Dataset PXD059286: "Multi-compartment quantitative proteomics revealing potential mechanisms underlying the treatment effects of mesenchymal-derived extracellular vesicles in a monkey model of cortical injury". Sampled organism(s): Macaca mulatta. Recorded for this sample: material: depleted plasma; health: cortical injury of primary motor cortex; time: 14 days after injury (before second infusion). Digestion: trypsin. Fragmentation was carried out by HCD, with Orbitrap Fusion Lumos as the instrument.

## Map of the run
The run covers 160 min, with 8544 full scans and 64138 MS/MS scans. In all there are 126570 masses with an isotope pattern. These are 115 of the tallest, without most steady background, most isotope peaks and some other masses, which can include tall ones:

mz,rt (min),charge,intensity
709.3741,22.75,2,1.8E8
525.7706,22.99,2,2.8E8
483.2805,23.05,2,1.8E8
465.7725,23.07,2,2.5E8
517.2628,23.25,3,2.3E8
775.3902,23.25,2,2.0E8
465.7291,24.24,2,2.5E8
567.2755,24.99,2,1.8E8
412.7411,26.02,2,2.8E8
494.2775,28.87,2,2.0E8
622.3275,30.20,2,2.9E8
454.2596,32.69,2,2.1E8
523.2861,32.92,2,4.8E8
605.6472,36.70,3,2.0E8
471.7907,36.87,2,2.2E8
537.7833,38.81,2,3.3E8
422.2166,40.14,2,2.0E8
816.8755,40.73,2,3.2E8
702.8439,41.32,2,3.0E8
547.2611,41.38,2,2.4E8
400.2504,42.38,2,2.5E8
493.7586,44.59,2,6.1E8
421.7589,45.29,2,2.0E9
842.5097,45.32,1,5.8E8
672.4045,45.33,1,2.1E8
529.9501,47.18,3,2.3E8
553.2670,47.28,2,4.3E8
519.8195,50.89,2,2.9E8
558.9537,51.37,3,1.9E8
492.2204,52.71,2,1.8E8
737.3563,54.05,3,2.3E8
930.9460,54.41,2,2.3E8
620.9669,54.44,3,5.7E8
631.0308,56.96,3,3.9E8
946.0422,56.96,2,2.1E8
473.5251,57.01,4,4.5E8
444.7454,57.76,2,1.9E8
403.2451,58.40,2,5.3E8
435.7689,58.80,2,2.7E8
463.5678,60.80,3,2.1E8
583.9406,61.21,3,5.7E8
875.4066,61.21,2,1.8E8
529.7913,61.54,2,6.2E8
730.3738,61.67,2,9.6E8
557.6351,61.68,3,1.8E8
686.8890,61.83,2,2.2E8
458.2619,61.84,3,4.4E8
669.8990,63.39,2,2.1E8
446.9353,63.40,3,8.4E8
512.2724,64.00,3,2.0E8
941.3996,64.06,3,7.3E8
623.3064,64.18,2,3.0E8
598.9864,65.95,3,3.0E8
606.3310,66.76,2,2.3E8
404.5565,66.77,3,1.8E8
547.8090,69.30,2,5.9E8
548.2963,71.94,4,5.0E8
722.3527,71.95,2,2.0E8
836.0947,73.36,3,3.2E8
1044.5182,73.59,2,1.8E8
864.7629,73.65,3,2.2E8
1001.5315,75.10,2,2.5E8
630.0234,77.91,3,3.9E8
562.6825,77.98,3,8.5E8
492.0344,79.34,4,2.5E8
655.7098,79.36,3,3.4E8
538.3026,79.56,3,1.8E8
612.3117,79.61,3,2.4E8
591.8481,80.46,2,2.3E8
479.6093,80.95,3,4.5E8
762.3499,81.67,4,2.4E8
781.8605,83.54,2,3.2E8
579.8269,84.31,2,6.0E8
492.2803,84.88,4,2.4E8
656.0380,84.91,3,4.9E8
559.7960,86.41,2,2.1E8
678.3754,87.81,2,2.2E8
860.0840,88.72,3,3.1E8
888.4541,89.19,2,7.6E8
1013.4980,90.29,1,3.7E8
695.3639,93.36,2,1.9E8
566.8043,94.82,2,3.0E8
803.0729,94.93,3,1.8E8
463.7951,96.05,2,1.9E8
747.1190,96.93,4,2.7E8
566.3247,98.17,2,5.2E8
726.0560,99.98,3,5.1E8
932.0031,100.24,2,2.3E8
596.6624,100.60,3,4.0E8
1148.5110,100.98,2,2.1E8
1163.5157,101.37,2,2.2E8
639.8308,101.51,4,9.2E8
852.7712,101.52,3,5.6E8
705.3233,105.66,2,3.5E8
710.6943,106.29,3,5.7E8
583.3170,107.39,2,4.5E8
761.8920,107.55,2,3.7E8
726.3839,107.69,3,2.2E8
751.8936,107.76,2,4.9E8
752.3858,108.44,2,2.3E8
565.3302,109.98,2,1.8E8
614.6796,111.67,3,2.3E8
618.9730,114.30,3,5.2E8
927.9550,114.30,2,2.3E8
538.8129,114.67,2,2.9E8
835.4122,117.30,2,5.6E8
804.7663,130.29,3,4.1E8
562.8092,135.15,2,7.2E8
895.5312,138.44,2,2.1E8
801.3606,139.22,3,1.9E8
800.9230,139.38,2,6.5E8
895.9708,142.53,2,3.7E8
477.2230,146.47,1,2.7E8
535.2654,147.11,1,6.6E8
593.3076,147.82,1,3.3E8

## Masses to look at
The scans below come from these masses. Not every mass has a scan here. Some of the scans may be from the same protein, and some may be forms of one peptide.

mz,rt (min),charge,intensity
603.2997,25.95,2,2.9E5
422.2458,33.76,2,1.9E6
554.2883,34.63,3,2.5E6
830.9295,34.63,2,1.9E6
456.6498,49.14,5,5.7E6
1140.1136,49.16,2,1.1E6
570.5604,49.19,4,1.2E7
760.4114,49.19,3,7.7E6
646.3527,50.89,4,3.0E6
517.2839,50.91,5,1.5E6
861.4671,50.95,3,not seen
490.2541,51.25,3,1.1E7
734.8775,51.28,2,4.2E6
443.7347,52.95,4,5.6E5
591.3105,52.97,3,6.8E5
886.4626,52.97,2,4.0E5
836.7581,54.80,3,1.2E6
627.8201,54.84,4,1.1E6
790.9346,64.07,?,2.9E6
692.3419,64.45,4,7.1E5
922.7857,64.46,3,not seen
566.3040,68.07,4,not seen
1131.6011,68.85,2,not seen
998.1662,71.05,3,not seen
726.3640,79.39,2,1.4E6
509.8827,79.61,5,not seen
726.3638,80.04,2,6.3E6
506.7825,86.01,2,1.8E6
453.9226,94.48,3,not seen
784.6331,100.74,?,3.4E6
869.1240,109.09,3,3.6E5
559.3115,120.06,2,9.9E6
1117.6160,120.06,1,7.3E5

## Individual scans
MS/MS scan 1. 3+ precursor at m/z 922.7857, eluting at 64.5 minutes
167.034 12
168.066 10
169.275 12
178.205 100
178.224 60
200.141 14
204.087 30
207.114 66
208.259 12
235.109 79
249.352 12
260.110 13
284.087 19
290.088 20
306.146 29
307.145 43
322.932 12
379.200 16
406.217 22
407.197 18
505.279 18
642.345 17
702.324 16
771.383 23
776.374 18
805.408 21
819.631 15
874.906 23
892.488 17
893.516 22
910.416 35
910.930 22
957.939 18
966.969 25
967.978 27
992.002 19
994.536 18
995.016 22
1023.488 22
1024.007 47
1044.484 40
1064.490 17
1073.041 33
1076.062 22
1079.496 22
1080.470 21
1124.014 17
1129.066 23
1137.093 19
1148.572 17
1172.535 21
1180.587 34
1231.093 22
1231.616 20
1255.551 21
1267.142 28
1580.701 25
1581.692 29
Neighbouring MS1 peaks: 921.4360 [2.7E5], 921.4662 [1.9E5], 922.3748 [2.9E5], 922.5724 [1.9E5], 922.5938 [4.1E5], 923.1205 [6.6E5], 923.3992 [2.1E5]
Proposed sequence: YAATSQVLLASKDVM(+15.99)QGTDEHVVC(+57.02)K (very strong)
Protein: Ig-like domain-containing protein (EGK_18625, G7MWV9)
Identified fragments: 207.11 a2+, 235.11 b2+, 306.15 b3+, 307.15 y2+, 379.20 a4+, 406.22 y3+, 407.20 b4+, 505.28 y4+, 642.35 y5+, 771.38 y6+, 874.91 y15++, 910.42 y16++, 957.94 y17-H2O++, 966.97 y17++, 1023.49 y18++, 1044.48 y9+, 1073.04 y19++, 1172.54 y10+, 1180.59 y21++, 1231.09 y22++

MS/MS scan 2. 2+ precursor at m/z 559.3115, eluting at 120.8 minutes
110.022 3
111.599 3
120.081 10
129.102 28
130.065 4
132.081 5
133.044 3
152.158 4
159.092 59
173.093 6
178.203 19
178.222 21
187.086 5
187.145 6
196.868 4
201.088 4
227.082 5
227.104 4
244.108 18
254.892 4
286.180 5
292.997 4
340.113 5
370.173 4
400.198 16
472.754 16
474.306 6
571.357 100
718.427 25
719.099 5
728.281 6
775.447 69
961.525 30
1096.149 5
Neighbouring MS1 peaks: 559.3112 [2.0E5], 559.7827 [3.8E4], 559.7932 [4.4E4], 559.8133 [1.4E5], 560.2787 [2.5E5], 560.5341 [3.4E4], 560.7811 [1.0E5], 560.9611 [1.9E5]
Proposed sequence: GVWGFPSVLR (very strong)
Protein: Ig-like domain-containing protein (EGK_18625, G7MWV9)
Identified fragments: 120.08 imm. F, 129.10 a2+, 159.09 imm. W, 244.11 internal-WG, 286.18 y5++, 400.20 b4+, 472.75 y8-NH3++, 474.31 y4+, 571.36 y5+, 718.43 y6+, 775.45 y7+, 961.53 y8+

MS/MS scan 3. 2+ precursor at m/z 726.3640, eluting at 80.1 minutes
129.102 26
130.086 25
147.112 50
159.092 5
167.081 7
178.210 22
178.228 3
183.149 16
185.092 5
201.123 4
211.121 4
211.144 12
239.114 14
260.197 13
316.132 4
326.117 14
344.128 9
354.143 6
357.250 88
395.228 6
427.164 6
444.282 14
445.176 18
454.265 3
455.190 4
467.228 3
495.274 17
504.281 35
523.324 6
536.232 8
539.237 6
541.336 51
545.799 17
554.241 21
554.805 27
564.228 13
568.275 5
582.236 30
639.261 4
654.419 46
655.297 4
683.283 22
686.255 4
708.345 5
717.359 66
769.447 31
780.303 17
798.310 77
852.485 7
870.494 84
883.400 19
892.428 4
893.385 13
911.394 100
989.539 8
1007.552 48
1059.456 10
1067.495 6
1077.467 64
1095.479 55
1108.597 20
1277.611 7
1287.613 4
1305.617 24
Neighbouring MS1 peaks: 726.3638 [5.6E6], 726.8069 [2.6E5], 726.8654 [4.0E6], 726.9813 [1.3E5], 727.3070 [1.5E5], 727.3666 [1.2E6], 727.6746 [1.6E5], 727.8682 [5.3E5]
Proposed sequence: C(+39.99)TVTHTDLPSPLK (moderate)
Protein: Ig-like domain-containing protein (EGK_18625, G7MWV9), if the peptide is right
Identified fragments: 129.10 y1-H2O+, 130.09 y1-NH3+, 147.11 y1+, 167.08 internal-PS-H2O, 183.15 internal-LP-CO, 185.09 internal-PS, 201.12 internal-TV, 211.12 internal-TH-CO, 211.14 internal-LP, 239.11 internal-TH, 260.20 y2+, 316.13 a3+, 326.12 b3-H2O+, 344.13 b3+, 354.14 internal-HTD, 357.25 y3+, 395.23 internal-LPSP, 427.16 b4-H2O+, 444.28 y4+, 445.18 b4+, 455.19 internal-THTD, 467.23 internal-HTDL, 495.27 y9-H2O++, 504.28 y9++, 523.32 y5-H2O+, 539.24 b10-H2O++, 541.34 y5+, 545.80 y10-H2O++, 554.24 a5+, 554.81 y10++, 564.23 b5-H2O+, 582.24 b5+, 654.42 y6+, 683.28 b6+, 717.36 p-H2O++, 769.45 y7+, 780.30 b7-H2O+, 798.31 b7+, 852.49 y8-H2O+, 870.49 y8+, 883.40 a8+, 893.39 b8-H2O+, 911.39 b8+, 989.54 y9-H2O+, 1007.55 y9+, 1077.47 b10-H2O+, 1095.48 b10+, 1108.60 y10+, 1287.61 b12-H2O+, 1305.62 b12+

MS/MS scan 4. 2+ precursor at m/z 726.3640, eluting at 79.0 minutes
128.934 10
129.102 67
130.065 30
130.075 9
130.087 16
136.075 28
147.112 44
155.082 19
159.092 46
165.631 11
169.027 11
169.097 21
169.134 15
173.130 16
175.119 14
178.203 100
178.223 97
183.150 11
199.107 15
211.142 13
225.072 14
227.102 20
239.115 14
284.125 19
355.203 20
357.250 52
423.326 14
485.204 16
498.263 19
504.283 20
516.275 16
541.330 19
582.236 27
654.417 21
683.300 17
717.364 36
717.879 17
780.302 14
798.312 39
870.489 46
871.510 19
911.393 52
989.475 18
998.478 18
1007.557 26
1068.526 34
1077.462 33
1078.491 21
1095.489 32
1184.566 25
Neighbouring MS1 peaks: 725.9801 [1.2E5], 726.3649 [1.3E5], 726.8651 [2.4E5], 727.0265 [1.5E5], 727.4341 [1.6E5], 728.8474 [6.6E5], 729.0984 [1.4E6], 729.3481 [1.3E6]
Proposed sequence: C(+39.99)TVTHTDLPSPLK (moderate)
Protein: Ig-like domain-containing protein (EGK_18625, G7MWV9), if the peptide is right
Identified fragments: 129.10 y1-H2O+, 130.09 y1-NH3+, 147.11 y1+, 357.25 y3+, 504.28 y9++, 541.33 y5+, 582.24 b5+, 654.42 y6+, 717.36 p-H2O++, 780.30 b7-H2O+, 798.31 b7+, 870.49 y8+, 911.39 b8+, 1007.56 y9+, 1077.46 b10-H2O+, 1095.49 b10+

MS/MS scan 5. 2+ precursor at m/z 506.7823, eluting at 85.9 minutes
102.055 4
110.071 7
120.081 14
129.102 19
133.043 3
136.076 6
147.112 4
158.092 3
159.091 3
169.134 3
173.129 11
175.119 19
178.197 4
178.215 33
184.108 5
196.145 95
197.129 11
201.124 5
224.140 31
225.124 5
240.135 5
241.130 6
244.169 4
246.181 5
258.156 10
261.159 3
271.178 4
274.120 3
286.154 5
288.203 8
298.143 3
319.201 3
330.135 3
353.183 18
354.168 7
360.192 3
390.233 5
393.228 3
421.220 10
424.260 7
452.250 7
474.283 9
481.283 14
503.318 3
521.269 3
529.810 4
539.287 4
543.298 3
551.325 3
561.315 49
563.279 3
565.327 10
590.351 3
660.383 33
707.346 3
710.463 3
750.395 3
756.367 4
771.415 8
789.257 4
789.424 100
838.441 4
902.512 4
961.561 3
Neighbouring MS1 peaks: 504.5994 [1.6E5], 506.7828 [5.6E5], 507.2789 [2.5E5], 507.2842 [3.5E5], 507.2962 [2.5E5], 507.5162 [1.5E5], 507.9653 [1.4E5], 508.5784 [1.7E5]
Proposed sequence: no confident match

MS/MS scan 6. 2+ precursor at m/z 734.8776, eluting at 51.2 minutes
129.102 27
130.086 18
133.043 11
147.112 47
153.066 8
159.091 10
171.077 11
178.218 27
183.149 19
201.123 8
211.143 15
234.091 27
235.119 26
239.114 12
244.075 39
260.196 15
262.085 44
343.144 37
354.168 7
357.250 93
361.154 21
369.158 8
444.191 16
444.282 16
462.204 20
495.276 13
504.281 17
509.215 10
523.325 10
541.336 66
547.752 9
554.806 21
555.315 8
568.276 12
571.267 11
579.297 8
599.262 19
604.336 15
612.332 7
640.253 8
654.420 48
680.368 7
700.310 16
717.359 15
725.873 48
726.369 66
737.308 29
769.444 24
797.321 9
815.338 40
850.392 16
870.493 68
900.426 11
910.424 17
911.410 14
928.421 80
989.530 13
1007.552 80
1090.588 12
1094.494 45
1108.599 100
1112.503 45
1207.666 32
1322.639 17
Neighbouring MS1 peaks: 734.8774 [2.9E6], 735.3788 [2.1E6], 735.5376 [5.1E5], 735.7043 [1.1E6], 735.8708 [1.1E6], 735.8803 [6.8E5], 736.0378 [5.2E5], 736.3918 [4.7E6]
Proposed sequence: C(+57.02)TVTHTDLPSPLK (very strong)
Protein: Ig-like domain-containing protein (EGK_18625, G7MWV9)
Identified fragments: 129.10 y1-H2O+, 130.09 y1-NH3+, 133.04 a1+, 147.11 y1+, 183.15 internal-LP-CO, 201.12 internal-TV, 211.14 internal-LP, 234.09 a2+, 239.11 internal-TH, 244.08 b2-H2O+, 260.20 y2+, 262.09 b2+, 343.14 b3-H2O+, 357.25 y3+, 361.15 b3+, 444.19 b4-H2O+, 444.28 y4+, 462.20 b4+, 495.28 y9-H2O++, 504.28 y9++, 523.33 y5-H2O+, 541.34 y5+, 547.75 b10-H2O++, 554.81 y10++, 571.27 a5+, 599.26 b5+, 604.34 y11++, 654.42 y6+, 700.31 b6+, 725.87 p-H2O++, 726.37 p-NH3++, 769.44 y7+, 797.32 b7-H2O+, 815.34 b7+, 870.49 y8+, 900.43 a8+, 928.42 b8+, 989.53 y9-H2O+, 1007.55 y9+, 1090.59 y10-H2O+, 1094.49 b10-H2O+, 1108.60 y10+, 1112.50 b10+, 1207.67 y11+, 1322.64 b12+
Likely interfering peptide: HPHEPHEHGRPPPPDKRDHLHGPPLPQGTPPLLPMSC(+57.02)SR (6+), giving 235.12 b2+, 509.22 y4+, 640.25 y5+, 737.31 y6+, 850.39 y7+

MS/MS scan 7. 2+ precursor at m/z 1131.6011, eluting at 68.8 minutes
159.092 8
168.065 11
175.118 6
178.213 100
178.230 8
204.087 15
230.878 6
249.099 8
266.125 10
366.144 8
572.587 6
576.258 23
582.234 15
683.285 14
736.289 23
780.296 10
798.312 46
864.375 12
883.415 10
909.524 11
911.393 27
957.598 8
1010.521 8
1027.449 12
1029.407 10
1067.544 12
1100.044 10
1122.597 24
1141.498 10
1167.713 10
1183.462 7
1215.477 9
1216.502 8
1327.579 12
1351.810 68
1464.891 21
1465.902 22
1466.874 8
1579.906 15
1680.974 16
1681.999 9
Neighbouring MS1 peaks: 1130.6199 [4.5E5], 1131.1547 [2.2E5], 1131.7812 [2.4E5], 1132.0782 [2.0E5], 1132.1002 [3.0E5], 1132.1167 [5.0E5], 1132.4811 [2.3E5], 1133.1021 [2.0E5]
Proposed sequence: C(+39.99)TVTHTDLPSPLKQTISRPK (very weak)
Protein: Ig-like domain-containing protein (EGK_18625, G7MWV9), if the peptide is right
Identified fragments: 582.23 b5+, 683.29 b6+, 780.30 b7-H2O+, 798.31 b7+, 909.52 y16++, 911.39 b8+, 957.60 y8+, 1122.60 p-H2O++, 1167.71 y10+, 1351.81 y12+, 1464.89 y13+, 1465.90 y13+ isotope, 1579.91 y14+, 1680.97 y15+

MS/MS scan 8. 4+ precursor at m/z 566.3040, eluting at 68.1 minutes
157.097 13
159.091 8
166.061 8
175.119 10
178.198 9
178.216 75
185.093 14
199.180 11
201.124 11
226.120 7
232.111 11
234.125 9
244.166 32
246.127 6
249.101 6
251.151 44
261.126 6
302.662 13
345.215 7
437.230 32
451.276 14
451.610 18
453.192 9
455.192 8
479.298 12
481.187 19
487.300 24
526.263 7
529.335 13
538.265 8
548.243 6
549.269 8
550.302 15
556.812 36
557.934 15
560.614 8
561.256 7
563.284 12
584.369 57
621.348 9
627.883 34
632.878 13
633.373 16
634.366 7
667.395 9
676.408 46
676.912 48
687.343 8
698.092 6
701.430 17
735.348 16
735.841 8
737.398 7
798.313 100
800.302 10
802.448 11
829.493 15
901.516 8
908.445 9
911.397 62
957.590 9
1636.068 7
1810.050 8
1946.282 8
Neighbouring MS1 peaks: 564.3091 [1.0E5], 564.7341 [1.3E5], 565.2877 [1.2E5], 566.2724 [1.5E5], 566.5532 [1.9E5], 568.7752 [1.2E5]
Proposed sequence: C(+39.99)TVTHTDLPSPLKQTISRPK (very weak)
Protein: Ig-like domain-containing protein (EGK_18625, G7MWV9), if the peptide is right
Identified fragments: 244.17 y2+, 451.28 y12+++, 451.61 y12+++ isotope, 455.19 internal-THTD, 479.30 y8++, 487.30 y4+, 548.24 b10++, 584.37 y10++, 627.88 y11++, 676.41 y12++, 676.91 y12++ isotope, 701.43 y6+, 798.31 b7+, 829.49 y7+, 911.40 b8+, 957.59 y8+

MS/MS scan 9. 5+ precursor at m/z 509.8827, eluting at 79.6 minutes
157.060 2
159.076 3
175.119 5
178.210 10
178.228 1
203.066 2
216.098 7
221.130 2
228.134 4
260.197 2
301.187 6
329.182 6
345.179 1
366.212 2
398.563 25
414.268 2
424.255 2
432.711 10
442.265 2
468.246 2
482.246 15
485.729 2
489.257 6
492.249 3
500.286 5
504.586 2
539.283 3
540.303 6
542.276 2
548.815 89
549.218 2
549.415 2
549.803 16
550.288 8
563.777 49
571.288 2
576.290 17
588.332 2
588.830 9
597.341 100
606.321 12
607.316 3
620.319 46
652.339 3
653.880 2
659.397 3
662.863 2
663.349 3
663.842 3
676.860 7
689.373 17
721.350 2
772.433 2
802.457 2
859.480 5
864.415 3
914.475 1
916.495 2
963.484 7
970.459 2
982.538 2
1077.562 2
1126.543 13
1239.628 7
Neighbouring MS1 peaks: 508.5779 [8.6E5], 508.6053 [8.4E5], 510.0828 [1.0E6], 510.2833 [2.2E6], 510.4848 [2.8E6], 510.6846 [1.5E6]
Proposed sequence: GVAMHRPDVYLLPPAREQLNLR (very strong)
Protein: Ig-like domain-containing protein (EGK_18625, G7MWV9)
Identified fragments: 175.12 y1+, 228.13 b3+, 366.21 y9+++, 398.56 y10+++, 432.71 b8++, 482.25 b9++, 500.29 y8++, 540.30 y9-NH3++, 548.82 y9++, 563.78 b10++, 588.33 y10-H2O++, 588.83 y10-NH3++, 597.34 y10++, 620.32 b11++, 652.34 b6+, 653.88 y11++, 676.86 b12++, 772.43 y6+, 864.42 b8+, 963.48 b9+, 982.54 y8-NH3+, 1126.54 b10+, 1239.63 b11+
Likely interfering peptide: TGGLLSGWAR (2+), giving 159.08 b2+, 216.10 b3+, 329.18 b4+, 442.27 b5+, 489.26 y4+, 576.29 y5+, 689.37 y6+, 802.46 y7+, 859.48 y8+, 916.50 y9+

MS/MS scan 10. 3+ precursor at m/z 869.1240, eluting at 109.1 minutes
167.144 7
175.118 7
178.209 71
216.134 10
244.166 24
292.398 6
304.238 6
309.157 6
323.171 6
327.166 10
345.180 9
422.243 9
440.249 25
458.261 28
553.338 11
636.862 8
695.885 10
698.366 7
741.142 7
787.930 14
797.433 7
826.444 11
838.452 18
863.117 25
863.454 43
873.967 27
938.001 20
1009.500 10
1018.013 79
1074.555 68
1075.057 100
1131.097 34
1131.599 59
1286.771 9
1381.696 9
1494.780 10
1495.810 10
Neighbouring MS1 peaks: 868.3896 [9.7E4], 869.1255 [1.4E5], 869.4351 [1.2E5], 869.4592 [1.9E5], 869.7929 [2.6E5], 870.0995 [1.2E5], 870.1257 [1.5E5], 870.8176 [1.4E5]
Proposed sequence: ESKLIC(+57.02)QATGFSPRQIEVSWLR (strong)
Protein: Ig-like domain-containing protein (EGK_18625, G7MWV9)
Identified fragments: 175.12 y1+, 216.13 internal-SK, 327.17 b3-H2O+, 345.18 b3+, 440.25 b4-H2O+, 458.26 b4+, 553.34 b5-H2O+, 787.93 y13++, 838.45 y14++, 863.12 p-H2O+++, 863.45 p-NH3+++, 873.97 y15++, 938.00 y16++, 1009.50 y17-NH3++, 1018.01 y17++, 1074.56 y18++, 1075.06 y18++ isotope, 1131.10 y19++, 1131.60 y19++ isotope

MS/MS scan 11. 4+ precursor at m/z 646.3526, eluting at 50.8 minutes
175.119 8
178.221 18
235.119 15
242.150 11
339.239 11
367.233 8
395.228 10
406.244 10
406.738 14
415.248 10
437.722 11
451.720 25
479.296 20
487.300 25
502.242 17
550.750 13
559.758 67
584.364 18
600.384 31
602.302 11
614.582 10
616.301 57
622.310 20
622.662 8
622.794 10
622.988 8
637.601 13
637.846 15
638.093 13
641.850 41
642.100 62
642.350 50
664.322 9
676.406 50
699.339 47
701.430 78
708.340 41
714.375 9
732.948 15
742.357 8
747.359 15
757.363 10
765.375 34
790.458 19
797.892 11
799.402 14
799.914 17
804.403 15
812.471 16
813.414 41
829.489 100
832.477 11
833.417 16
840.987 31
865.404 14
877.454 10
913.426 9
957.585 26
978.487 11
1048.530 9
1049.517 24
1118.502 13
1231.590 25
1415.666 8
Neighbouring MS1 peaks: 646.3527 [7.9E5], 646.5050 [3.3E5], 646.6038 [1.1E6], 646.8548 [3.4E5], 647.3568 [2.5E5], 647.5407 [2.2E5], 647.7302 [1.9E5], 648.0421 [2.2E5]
Proposed sequence: FRC(+57.02)TVTHTDLPSPLKQTISRPK (very strong)
Protein: Ig-like domain-containing protein (EGK_18625, G7MWV9)
Identified fragments: 339.24 internal-PLK, 395.23 internal-LPSP, 406.24 y7-H2O++, 406.74 y7-NH3++, 415.25 y7++, 451.72 b7++, 479.30 y8++, 487.30 y4+, 502.24 b8++, 550.75 b9-H2O++, 559.76 b9++, 584.36 y10++, 600.38 y5+, 616.30 b10++, 641.85 p-H2O++++, 642.10 p-NH3++++, 642.35 p-NH3++++ isotope, 664.32 b5+, 676.41 y12++, 699.34 b12-H2O++, 701.43 y6+, 708.34 b12++, 732.95 y13++, 747.36 b6-H2O+, 765.38 b6+, 790.46 y14++, 804.40 b14-H2O++, 812.47 y7-NH3+, 813.41 b14++, 829.49 y7+, 832.48 y15-NH3++, 840.99 y15++, 877.45 b15++, 957.59 y8+, 1118.50 b9+, 1231.59 b10+, 1415.67 b12+

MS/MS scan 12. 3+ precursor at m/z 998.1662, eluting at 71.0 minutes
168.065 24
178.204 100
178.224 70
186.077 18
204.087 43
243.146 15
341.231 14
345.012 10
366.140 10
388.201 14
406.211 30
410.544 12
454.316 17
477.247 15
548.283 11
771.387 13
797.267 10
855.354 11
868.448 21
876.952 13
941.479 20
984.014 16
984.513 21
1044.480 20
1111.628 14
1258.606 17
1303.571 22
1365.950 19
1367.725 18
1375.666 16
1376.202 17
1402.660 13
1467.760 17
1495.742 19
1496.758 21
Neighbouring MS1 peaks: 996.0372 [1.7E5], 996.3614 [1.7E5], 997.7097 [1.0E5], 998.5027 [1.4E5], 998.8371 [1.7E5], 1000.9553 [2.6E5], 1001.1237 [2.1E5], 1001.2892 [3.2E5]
Proposed sequence: GGKYAATSQVLLASKDVMQGTDEHVVC(+57.02)K (strong)
Protein: Ig-like domain-containing protein (EGK_18625, G7MWV9)
Identified fragments: 243.15 b3+, 388.20 b4-H2O+, 406.21 b4+, 477.25 b5+, 548.28 b6+, 771.39 y6+, 1044.48 y9+, 1258.61 y23++, 1303.57 y11+, 1375.67 y25++, 1402.66 y12+, 1496.76 p++

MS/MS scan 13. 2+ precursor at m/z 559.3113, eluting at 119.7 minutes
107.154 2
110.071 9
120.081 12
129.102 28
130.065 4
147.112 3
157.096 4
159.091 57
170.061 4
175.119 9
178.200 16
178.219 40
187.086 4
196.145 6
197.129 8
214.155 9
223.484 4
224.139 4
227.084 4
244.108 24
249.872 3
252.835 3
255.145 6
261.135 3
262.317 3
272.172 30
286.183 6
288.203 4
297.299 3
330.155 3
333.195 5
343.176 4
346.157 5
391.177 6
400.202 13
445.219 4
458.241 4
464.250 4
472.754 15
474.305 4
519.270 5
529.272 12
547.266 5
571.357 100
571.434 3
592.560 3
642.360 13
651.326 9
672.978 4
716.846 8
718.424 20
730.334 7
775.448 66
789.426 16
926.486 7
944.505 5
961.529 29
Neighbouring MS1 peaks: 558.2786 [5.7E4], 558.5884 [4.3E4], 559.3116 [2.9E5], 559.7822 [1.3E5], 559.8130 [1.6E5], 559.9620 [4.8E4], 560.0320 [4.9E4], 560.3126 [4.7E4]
Same precursor as scan 2. The peaks in common include scan 2's b4+, y4+, y5+, y5++, y6+, y7+ and y8+.
Proposed sequence: GVWGFPSVLR (very strong)
Protein: Ig-like domain-containing protein (EGK_18625, G7MWV9)
Identified fragments: 120.08 imm. F, 129.10 a2+, 157.10 b2+, 159.09 imm. W, 175.12 y1+, 244.11 internal-WG, 286.18 y5++, 288.20 y2+, 343.18 b3+, 391.18 internal-WGF, 400.20 b4+, 472.75 y8-NH3++, 474.31 y4+, 519.27 a5+, 547.27 b5+, 571.36 y5+, 718.42 y6+, 775.45 y7+, 944.51 y8-NH3+, 961.53 y8+

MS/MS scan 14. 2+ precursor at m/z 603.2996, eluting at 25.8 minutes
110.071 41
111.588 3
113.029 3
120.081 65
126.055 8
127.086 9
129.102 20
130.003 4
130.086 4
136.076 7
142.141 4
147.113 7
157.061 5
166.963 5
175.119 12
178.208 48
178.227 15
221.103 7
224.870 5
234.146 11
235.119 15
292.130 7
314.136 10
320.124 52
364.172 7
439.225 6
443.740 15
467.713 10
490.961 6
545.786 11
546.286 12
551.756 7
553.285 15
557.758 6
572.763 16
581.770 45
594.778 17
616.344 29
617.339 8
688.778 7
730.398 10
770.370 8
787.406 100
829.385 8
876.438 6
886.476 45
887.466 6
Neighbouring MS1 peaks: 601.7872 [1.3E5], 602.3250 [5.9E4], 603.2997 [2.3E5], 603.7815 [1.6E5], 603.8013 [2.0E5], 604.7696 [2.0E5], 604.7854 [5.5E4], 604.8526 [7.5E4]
Proposed sequence: DGFVGNPRESK (very strong)
Protein: Ig-like domain-containing protein (EGK_18625, G7MWV9)
Identified fragments: 120.08 imm. F, 129.10 y1-H2O+, 130.09 y1-NH3+, 147.11 y1+, 234.15 y2+, 292.13 a3+, 320.12 b3+, 443.74 y8++, 545.79 y10++, 546.29 y10++ isotope, 616.34 y5+, 787.41 y7+, 886.48 y8+

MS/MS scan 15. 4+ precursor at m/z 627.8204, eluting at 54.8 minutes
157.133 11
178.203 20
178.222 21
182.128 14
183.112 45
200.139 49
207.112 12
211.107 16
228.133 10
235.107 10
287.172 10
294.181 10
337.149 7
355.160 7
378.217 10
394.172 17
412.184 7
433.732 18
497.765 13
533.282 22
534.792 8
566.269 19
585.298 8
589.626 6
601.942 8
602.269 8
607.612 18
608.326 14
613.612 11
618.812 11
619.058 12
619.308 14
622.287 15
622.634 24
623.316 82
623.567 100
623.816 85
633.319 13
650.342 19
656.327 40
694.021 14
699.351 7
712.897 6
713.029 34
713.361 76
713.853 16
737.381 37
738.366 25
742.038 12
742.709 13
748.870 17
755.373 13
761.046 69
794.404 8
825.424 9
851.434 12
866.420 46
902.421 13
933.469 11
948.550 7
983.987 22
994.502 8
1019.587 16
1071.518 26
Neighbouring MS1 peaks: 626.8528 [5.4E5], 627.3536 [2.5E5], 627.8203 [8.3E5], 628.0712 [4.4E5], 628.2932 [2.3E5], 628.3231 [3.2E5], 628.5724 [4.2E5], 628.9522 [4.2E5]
Proposed sequence: QVGSGITTDRVEAEAKESGPTTFK (very strong)
Protein: Ig-like domain-containing protein (EGK_18625, G7MWV9)
Identified fragments: 200.14 a2+, 211.11 b2-NH3+, 228.13 b2+, 294.18 y2+, 355.16 b4-NH3+, 412.18 b5-NH3+, 497.77 y9++, 533.28 y10++, 623.32 p-H2O++++, 623.57 p-NH3++++, 623.82 p-NH3++++ isotope, 633.32 y12++, 650.34 y6+, 656.33 y18+++, 694.02 y19+++, 713.03 y20+++, 713.36 y20+++ isotope, 737.38 y7+, 738.37 y14-H2O++, 742.04 y21+++, 748.87 b15-H2O++, 761.05 y22+++, 825.42 y15++, 866.42 y8+, 933.47 y17++, 983.99 y18++

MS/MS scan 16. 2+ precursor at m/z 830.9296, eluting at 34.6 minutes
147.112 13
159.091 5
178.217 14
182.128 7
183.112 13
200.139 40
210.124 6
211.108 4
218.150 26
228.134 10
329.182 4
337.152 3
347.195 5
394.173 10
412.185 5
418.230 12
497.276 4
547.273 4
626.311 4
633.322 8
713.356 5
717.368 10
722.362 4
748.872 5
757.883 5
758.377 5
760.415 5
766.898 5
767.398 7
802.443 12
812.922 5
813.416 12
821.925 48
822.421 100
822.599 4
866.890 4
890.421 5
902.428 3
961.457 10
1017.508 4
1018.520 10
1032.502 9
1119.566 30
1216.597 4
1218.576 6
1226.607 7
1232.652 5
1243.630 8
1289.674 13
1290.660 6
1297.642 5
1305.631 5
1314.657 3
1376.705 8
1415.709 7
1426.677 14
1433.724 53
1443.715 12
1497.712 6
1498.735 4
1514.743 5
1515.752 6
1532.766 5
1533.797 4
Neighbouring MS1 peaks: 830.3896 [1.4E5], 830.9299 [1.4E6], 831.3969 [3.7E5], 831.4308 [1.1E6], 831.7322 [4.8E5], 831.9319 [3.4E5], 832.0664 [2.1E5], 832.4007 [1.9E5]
Proposed sequence: QVGSGITTDRVEAEAK (very strong)
Protein: Ig-like domain-containing protein (EGK_18625, G7MWV9)
Identified fragments: 147.11 y1+, 200.14 a2+, 210.12 b2-H2O+, 211.11 b2-NH3+, 218.15 y2+, 228.13 b2+, 329.18 y3-H2O+, 347.20 y3+, 412.19 b5-NH3+, 418.23 y4+, 547.27 y5+, 626.31 b7-NH3+, 713.36 b14-H2O++, 717.37 y14++, 722.36 b14++, 748.87 b15-H2O++, 757.88 b15++, 766.90 y15++, 767.40 y15++ isotope, 802.44 y7+, 821.93 p-H2O++, 822.42 p-NH3++, 1018.52 y9+, 1119.57 y10+, 1226.61 b12-NH3+, 1232.65 y11+, 1243.63 b12+, 1289.67 y12+, 1297.64 b13-NH3+, 1314.66 b13+, 1376.71 y13+, 1415.71 y14-H2O+, 1426.68 b14-NH3+, 1433.72 y14+, 1443.72 b14+, 1497.71 b15-NH3+, 1514.74 b15+, 1515.75 y15-NH3+
Likely interfering peptide: KATTVTGTPC(+57.02)QEWAAQEPHSHR (3+), giving 633.32 y5+, 890.42 y7+, 961.46 y8+, 1017.51 b10+, 1032.50 y9+, 1218.58 y10+

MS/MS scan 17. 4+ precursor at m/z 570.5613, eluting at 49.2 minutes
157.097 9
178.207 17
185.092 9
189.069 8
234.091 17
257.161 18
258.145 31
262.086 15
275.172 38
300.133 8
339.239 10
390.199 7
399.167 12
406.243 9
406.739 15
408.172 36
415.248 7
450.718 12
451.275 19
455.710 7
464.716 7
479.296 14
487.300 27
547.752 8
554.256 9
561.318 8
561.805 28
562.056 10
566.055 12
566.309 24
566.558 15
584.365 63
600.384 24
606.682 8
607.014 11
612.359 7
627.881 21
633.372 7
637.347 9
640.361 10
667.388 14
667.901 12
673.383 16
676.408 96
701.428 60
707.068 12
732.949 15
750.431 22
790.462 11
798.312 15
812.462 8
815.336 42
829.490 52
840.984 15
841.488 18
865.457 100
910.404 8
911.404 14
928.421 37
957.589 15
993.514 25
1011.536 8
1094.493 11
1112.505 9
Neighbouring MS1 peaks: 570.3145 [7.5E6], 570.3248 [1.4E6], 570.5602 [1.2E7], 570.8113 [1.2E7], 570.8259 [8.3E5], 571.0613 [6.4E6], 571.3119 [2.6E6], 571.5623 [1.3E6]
Against scan 11, the neutral mass is about 303.17 Da lighter. Recurring here: that scan's y7++, y8+, y8++, y10++, y12++, y13++, y14++ and y15++. Shifted by that mass, divided by the ion's charge: that scan's b7++ to 300.13 (b5++ here), b9+ to 815.34 (b7+ here), b9++ to 408.17 (b7++ here), b10+ to 928.42 (b8+ here), b10++ to 464.72 (b8++ here).
Proposed sequence: C(+57.02)TVTHTDLPSPLKQTISRPK (very strong)
Protein: Ig-like domain-containing protein (EGK_18625, G7MWV9)
Identified fragments: 157.10 internal-PS-CO, 185.09 internal-PS, 234.09 a2+, 257.16 internal-KQ, 262.09 b2+, 300.13 b5++, 339.24 internal-PLK, 399.17 b7-H2O++, 406.24 y7-H2O++, 406.74 y7-NH3++, 408.17 b7++, 415.25 y7++, 451.28 y12+++, 455.71 b8-H2O++, 464.72 b8++, 479.30 y8++, 487.30 y4+, 547.75 b10-H2O++, 566.06 p-H2O++++, 566.31 p-NH3++++, 566.56 p-NH3++++ isotope, 584.37 y10++, 600.38 y5+, 606.68 y16+++, 607.01 y16+++ isotope, 627.88 y11++, 640.36 y17+++, 667.90 y12-NH3++, 673.38 y18+++, 676.41 y12++, 701.43 y6+, 707.07 y19+++, 732.95 y13++, 790.46 y14++, 812.46 y7-NH3+, 815.34 b7+, 829.49 y7+, 840.98 y15++, 841.49 y15++ isotope, 910.40 b8-H2O+, 928.42 b8+, 957.59 y8+, 1094.49 b10-H2O+, 1112.51 b10+
Likely interfering peptide: YRVFALDQK (2+), giving 275.17 y2+, 390.20 y3+, 637.35 b5+, 750.43 b6+, 865.46 b7+, 993.51 b8+

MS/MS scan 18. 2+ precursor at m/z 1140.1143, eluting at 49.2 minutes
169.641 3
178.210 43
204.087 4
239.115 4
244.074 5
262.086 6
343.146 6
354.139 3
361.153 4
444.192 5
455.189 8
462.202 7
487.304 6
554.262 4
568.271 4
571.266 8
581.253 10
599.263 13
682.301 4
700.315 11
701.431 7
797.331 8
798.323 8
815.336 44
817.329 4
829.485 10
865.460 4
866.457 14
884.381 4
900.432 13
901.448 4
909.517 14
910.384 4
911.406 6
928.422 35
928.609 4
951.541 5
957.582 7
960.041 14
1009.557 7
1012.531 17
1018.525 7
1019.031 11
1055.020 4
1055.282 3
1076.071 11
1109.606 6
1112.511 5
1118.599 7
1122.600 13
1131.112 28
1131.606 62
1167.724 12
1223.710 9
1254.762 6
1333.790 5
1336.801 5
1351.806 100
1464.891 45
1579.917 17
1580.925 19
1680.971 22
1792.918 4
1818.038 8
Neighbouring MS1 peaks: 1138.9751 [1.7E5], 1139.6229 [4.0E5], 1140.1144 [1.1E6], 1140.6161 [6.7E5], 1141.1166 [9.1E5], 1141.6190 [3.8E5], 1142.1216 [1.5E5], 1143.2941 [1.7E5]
Same neutral mass as scan 17, in a different charge state and at about the same time. Shared peaks include scan 17's b2+, b7+, b8+, b10+, y4+, y6+, y7+ and y8+.
Proposed sequence: C(+57.02)TVTHTDLPSPLKQTISRPK (very strong)
Protein: Ig-like domain-containing protein (EGK_18625, G7MWV9)
Identified fragments: 239.12 internal-TH, 244.07 b2-H2O+, 262.09 b2+, 343.15 b3-H2O+, 354.14 internal-HTD, 361.15 b3+, 444.19 b4-H2O+, 455.19 internal-THTD, 462.20 b4+, 487.30 y4+, 571.27 a5+, 581.25 b5-H2O+, 599.26 b5+, 682.30 b6-H2O+, 700.32 b6+, 701.43 y6+, 797.33 b7-H2O+, 815.34 b7+, 829.49 y7+, 900.43 a8+, 909.52 y16++, 928.42 b8+, 951.54 y17-NH3++, 957.58 y8+, 960.04 y17++, 1018.53 b18++, 1019.03 b18++ isotope, 1112.51 b10+, 1131.11 p-H2O++, 1131.61 p-NH3++, 1167.72 y10+, 1254.76 y11+, 1333.79 y12-H2O+, 1351.81 y12+, 1464.89 y13+, 1579.92 y14+, 1580.93 y14+ isotope, 1680.97 y15+, 1792.92 b16+, 1818.04 y16+

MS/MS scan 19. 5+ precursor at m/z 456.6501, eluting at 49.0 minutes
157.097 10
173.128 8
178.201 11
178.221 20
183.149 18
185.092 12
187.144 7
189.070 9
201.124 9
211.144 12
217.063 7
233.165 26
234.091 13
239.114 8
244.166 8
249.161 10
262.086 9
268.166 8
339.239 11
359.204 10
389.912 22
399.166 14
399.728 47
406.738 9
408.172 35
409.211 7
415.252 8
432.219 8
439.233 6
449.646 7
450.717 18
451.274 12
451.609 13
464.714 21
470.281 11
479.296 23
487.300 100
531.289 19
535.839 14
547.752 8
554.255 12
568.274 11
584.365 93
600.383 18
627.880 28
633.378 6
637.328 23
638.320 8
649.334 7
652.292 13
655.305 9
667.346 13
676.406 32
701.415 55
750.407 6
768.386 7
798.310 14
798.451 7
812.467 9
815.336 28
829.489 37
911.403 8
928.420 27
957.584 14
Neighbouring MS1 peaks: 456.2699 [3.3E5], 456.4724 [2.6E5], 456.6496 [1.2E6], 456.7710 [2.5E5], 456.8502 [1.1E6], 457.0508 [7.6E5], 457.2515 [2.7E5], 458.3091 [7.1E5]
Same neutral mass as scan 18, at another charge and at about the same time. Shared peaks include scan 18's b2+, b7+, b8+, y4+, y7+ and y8+.
Proposed sequence: C(+57.02)TVTHTDLPSPLKQTISRPK (very strong)
Protein: Ig-like domain-containing protein (EGK_18625, G7MWV9)
Identified fragments: 157.10 internal-PS-CO, 173.13 internal-TV-CO, 185.09 internal-PS, 201.12 internal-TV, 234.09 a2+, 239.11 internal-TH, 244.17 y2+, 262.09 b2+, 339.24 internal-PLK, 389.91 y10+++, 399.17 b7-H2O++, 406.74 y7-NH3++, 408.17 b7++, 415.25 y7++, 439.23 internal-TVTH, 451.27 y12+++, 451.61 y12+++ isotope, 464.71 b8++, 479.30 y8++, 487.30 y4+, 535.84 y9++, 547.75 b10-H2O++, 584.37 y10++, 600.38 y5+, 627.88 y11++, 676.41 y12++, 812.47 y7-NH3+, 815.34 b7+, 829.49 y7+, 928.42 b8+, 957.58 y8+
Likely interfering peptide: LPGIVAEGR (2+), giving 211.14 b2+, 268.17 b3+, 432.22 y4+, 531.29 y5+, 798.45 y8+

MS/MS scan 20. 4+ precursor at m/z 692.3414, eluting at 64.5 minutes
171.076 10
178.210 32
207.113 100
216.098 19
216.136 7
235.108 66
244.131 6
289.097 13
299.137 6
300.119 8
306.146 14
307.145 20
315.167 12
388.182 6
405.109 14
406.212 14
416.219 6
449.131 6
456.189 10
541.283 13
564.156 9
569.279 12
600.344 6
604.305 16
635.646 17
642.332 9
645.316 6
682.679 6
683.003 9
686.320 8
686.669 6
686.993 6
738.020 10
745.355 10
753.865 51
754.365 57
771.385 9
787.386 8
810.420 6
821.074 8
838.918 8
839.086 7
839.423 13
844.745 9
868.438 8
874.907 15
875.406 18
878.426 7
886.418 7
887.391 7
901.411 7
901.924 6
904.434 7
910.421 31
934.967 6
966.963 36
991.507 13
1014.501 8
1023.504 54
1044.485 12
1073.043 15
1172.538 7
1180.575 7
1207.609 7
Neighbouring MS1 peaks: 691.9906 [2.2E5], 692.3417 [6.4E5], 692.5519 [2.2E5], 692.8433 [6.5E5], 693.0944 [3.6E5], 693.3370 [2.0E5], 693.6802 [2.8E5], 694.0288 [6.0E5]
The same neutral mass as scan 1, at another charge and at about the same time. The peaks in common include scan 1's y9+, y10+, y15++, y16++, y17++, y18++, y19++ and y21++.
Proposed sequence: YAATSQVLLASKDVM(+15.99)QGTDEHVVC(+57.02)K (very strong)
Protein: Ig-like domain-containing protein (EGK_18625, G7MWV9)
Identified fragments: 207.11 a2+, 216.10 internal-SQ, 216.14 internal-SK, 235.11 b2+, 244.13 internal-KD, 306.15 b3+, 307.15 y2+, 315.17 internal-SQV, 388.18 internal-ATSQ, 406.21 y3+, 642.33 y5+, 682.68 y18+++, 754.37 y6-NH3+, 771.39 y6+, 787.39 y21+++, 821.07 y22+++, 844.75 y23+++, 868.44 y24+++, 874.91 y15++, 875.41 y15++ isotope, 878.43 y16-CH4SO++, 886.42 y7+, 901.41 y16-H2O++, 910.42 y16++, 934.97 y17-CH4SO++, 966.96 y17++, 991.51 y18-CH4SO++, 1014.50 y18-H2O++, 1023.50 y18++, 1044.49 y9+, 1073.04 y19++, 1172.54 y10+, 1180.58 y21++

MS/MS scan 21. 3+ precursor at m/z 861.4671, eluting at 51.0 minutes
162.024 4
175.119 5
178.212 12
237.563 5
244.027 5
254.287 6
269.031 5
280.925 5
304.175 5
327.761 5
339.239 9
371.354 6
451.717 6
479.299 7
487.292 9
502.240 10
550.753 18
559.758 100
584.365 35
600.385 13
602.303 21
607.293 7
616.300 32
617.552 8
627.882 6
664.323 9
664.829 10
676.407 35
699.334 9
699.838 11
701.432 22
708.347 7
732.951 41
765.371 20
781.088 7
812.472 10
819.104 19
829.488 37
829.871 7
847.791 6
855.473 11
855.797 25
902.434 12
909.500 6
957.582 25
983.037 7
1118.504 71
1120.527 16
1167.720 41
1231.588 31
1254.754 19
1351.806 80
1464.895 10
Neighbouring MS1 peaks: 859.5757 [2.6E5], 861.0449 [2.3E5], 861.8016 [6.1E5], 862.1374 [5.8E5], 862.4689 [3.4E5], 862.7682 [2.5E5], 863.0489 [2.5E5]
Same neutral mass as scan 11, at another charge and at about the same time. Recurring here: scan 11's y5+, y6+, y7+, y8+, y8++, y10++, y12++ and y13++.
Proposed sequence: FRC(+57.02)TVTHTDLPSPLKQTISRPK (very strong)
Protein: Ig-like domain-containing protein (EGK_18625, G7MWV9)
Identified fragments: 304.18 b2+, 339.24 internal-PLK, 451.72 b7++, 479.30 y8++, 487.29 y4+, 502.24 b8++, 550.75 b9-H2O++, 559.76 b9++, 584.37 y10++, 600.39 y5+, 607.29 b10-H2O++, 616.30 b10++, 627.88 y11++, 664.32 b5+, 664.83 b11++, 676.41 y12++, 699.33 b12-H2O++, 699.84 b12-NH3++, 701.43 y6+, 708.35 b12++, 732.95 y13++, 765.37 b6+, 812.47 y7-NH3+, 829.49 y7+, 855.47 p-H2O+++, 855.80 p-NH3+++, 902.43 b7+, 957.58 y8+, 1118.50 b9+, 1167.72 y10+, 1231.59 b10+, 1254.75 y11+, 1351.81 y12+, 1464.90 y13+

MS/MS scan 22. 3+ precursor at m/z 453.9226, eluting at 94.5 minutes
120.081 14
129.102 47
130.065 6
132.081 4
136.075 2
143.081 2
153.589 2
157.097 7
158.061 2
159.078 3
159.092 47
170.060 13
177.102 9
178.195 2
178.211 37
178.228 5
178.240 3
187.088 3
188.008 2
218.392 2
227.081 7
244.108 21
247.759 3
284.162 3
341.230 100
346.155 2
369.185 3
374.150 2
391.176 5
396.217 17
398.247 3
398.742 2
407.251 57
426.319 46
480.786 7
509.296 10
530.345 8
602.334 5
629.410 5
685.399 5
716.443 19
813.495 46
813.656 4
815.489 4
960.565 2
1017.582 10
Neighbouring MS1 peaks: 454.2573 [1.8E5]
Relative to scan 2, the neutral mass is about 242.14 Da heavier. Moved by the same mass, divided by the ion's charge: scan 2's y4+ to 716.44 (y7+ here), y5+ to 813.50 (y8+ here), y5++ to 407.25 (y8++ here), y6+ to 960.57 (y9+ here), y7+ to 1017.58 (y10+ here).
Proposed sequence: GVWGFPSVLRGGK (very strong)
Protein: Ig-like domain-containing protein (EGK_18625, G7MWV9)
Identified fragments: 120.08 imm. F, 129.10 a2+, 157.10 b2+, 159.09 imm. W, 244.11 internal-WG, 284.16 internal-PSV, 391.18 internal-WGF, 398.25 y8-H2O++, 398.74 y8-NH3++, 407.25 y8++, 480.79 y9++, 509.30 y10++, 530.35 y5+, 602.33 y11++, 629.41 y6+, 716.44 y7+, 813.50 y8+, 960.57 y9+, 1017.58 y10+

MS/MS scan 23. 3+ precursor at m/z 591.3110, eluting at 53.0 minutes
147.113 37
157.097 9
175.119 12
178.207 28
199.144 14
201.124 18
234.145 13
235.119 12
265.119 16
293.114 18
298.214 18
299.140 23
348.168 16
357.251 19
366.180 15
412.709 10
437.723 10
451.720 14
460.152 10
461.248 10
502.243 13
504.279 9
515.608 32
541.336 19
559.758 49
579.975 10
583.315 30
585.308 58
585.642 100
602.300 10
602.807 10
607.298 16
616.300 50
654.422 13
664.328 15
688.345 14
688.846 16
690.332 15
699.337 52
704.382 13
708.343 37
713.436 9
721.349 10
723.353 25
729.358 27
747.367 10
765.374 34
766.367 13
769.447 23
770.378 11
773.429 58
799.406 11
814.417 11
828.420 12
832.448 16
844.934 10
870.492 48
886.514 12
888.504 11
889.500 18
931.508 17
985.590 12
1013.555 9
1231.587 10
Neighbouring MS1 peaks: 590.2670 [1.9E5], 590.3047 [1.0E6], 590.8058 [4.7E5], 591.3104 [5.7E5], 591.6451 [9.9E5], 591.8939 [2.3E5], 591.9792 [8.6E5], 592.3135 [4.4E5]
Against scan 6, this peptide measures about 303.17 Da heavier. Recurring here: scan 6's y1+, y3+, y5+, y6+, y7+, y8+ and y9++. Moved by the same mass: that scan's b3+ to 664.33 (b5+ here), b4+ to 765.37 (b6+ here), b8+ to 1231.59 (b10+ here).
Proposed sequence: FRC(+57.02)TVTHTDLPSPLK (very strong)
Protein: Ig-like domain-containing protein (EGK_18625, G7MWV9)
Identified fragments: 147.11 y1+, 201.12 internal-TV, 357.25 y3+, 451.72 b7++, 502.24 b8++, 504.28 y9++, 541.34 y5+, 559.76 b9++, 585.31 p-H2O+++, 585.64 p-NH3+++, 607.30 b10-H2O++, 616.30 b10++, 654.42 y6+, 664.33 b5+, 699.34 b12-H2O++, 708.34 b12++, 747.37 b6-H2O+, 765.37 b6+, 769.45 y7+, 870.49 y8+, 1231.59 b10+
Likely interfering peptide: EVHLEPHVQEIEVSK (3+), giving 234.15 y2+, 366.18 b3+, 704.38 y6+, 832.45 y7+, 931.51 y8+

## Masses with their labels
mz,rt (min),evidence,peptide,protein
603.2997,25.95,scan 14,DGFVGNPRESK,Ig-like domain-containing protein (G7MWV9)
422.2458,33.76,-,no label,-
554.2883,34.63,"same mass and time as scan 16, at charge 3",QVGSGITTDRVEAEAK,Ig-like domain-containing protein (G7MWV9)
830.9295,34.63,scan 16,QVGSGITTDRVEAEAK,Ig-like domain-containing protein (G7MWV9)
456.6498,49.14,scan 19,C(+57.02)TVTHTDLPSPLKQTISRPK,Ig-like domain-containing protein (G7MWV9)
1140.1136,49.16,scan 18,C(+57.02)TVTHTDLPSPLKQTISRPK,Ig-like domain-containing protein (G7MWV9)
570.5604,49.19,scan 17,C(+57.02)TVTHTDLPSPLKQTISRPK,Ig-like domain-containing protein (G7MWV9)
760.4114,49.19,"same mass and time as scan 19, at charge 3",C(+57.02)TVTHTDLPSPLKQTISRPK,Ig-like domain-containing protein (G7MWV9)
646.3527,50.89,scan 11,FRC(+57.02)TVTHTDLPSPLKQTISRPK,Ig-like domain-containing protein (G7MWV9)
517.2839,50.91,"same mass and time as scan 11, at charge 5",FRC(+57.02)TVTHTDLPSPLKQTISRPK,Ig-like domain-containing protein (G7MWV9)
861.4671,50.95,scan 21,FRC(+57.02)TVTHTDLPSPLKQTISRPK,Ig-like domain-containing protein (G7MWV9)
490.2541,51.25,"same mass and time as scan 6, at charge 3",C(+57.02)TVTHTDLPSPLK,Ig-like domain-containing protein (G7MWV9)
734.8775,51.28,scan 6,C(+57.02)TVTHTDLPSPLK,Ig-like domain-containing protein (G7MWV9)
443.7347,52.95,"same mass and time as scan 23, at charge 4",FRC(+57.02)TVTHTDLPSPLK,Ig-like domain-containing protein (G7MWV9)
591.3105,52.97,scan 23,FRC(+57.02)TVTHTDLPSPLK,Ig-like domain-containing protein (G7MWV9)
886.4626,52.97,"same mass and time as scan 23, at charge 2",FRC(+57.02)TVTHTDLPSPLK,Ig-like domain-containing protein (G7MWV9)
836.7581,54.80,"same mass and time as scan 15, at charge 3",QVGSGITTDRVEAEAKESGPTTFK,Ig-like domain-containing protein (G7MWV9)
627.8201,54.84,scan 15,QVGSGITTDRVEAEAKESGPTTFK,Ig-like domain-containing protein (G7MWV9)
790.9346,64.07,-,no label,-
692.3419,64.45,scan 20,YAATSQVLLASKDVM(+15.99)QGTDEHVVC(+57.02)K,Ig-like domain-containing protein (G7MWV9)
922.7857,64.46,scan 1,YAATSQVLLASKDVM(+15.99)QGTDEHVVC(+57.02)K,Ig-like domain-containing protein (G7MWV9)
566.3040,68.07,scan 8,C(+39.99)TVTHTDLPSPLKQTISRPK (only a guess),"Ig-like domain-containing protein (G7MWV9), if the peptide is right"
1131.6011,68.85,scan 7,C(+39.99)TVTHTDLPSPLKQTISRPK (only a guess),"Ig-like domain-containing protein (G7MWV9), if the peptide is right"
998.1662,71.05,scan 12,GGKYAATSQVLLASKDVMQGTDEHVVC(+57.02)K,Ig-like domain-containing protein (G7MWV9)
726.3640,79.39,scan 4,C(+39.99)TVTHTDLPSPLK (uncertain),"Ig-like domain-containing protein (G7MWV9), if the peptide is right"
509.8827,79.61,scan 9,GVAMHRPDVYLLPPAREQLNLR,Ig-like domain-containing protein (G7MWV9)
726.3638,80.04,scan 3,C(+39.99)TVTHTDLPSPLK (uncertain),"Ig-like domain-containing protein (G7MWV9), if the peptide is right"
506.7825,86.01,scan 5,no label,-
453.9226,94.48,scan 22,GVWGFPSVLRGGK,Ig-like domain-containing protein (G7MWV9)
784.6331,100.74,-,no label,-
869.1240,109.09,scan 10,ESKLIC(+57.02)QATGFSPRQIEVSWLR,Ig-like domain-containing protein (G7MWV9)
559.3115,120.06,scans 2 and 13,GVWGFPSVLR,Ig-like domain-containing protein (G7MWV9)
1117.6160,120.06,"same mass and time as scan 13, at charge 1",GVWGFPSVLR,Ig-like domain-containing protein (G7MWV9)

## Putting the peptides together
- Scans 1, 2, 6, 9, 10, 11, 12, 13, 14, 15, 16, 17, 18, 19, 20, 21, 22 and 23: 13 peptides of Ig-like domain-containing protein (EGK_18625, G7MWV9). These scans cover residues 199-236, 268-297, 301-324 and 448-491 of its 600 residues. Scans 3, 4, 7 and 8 may belong here too.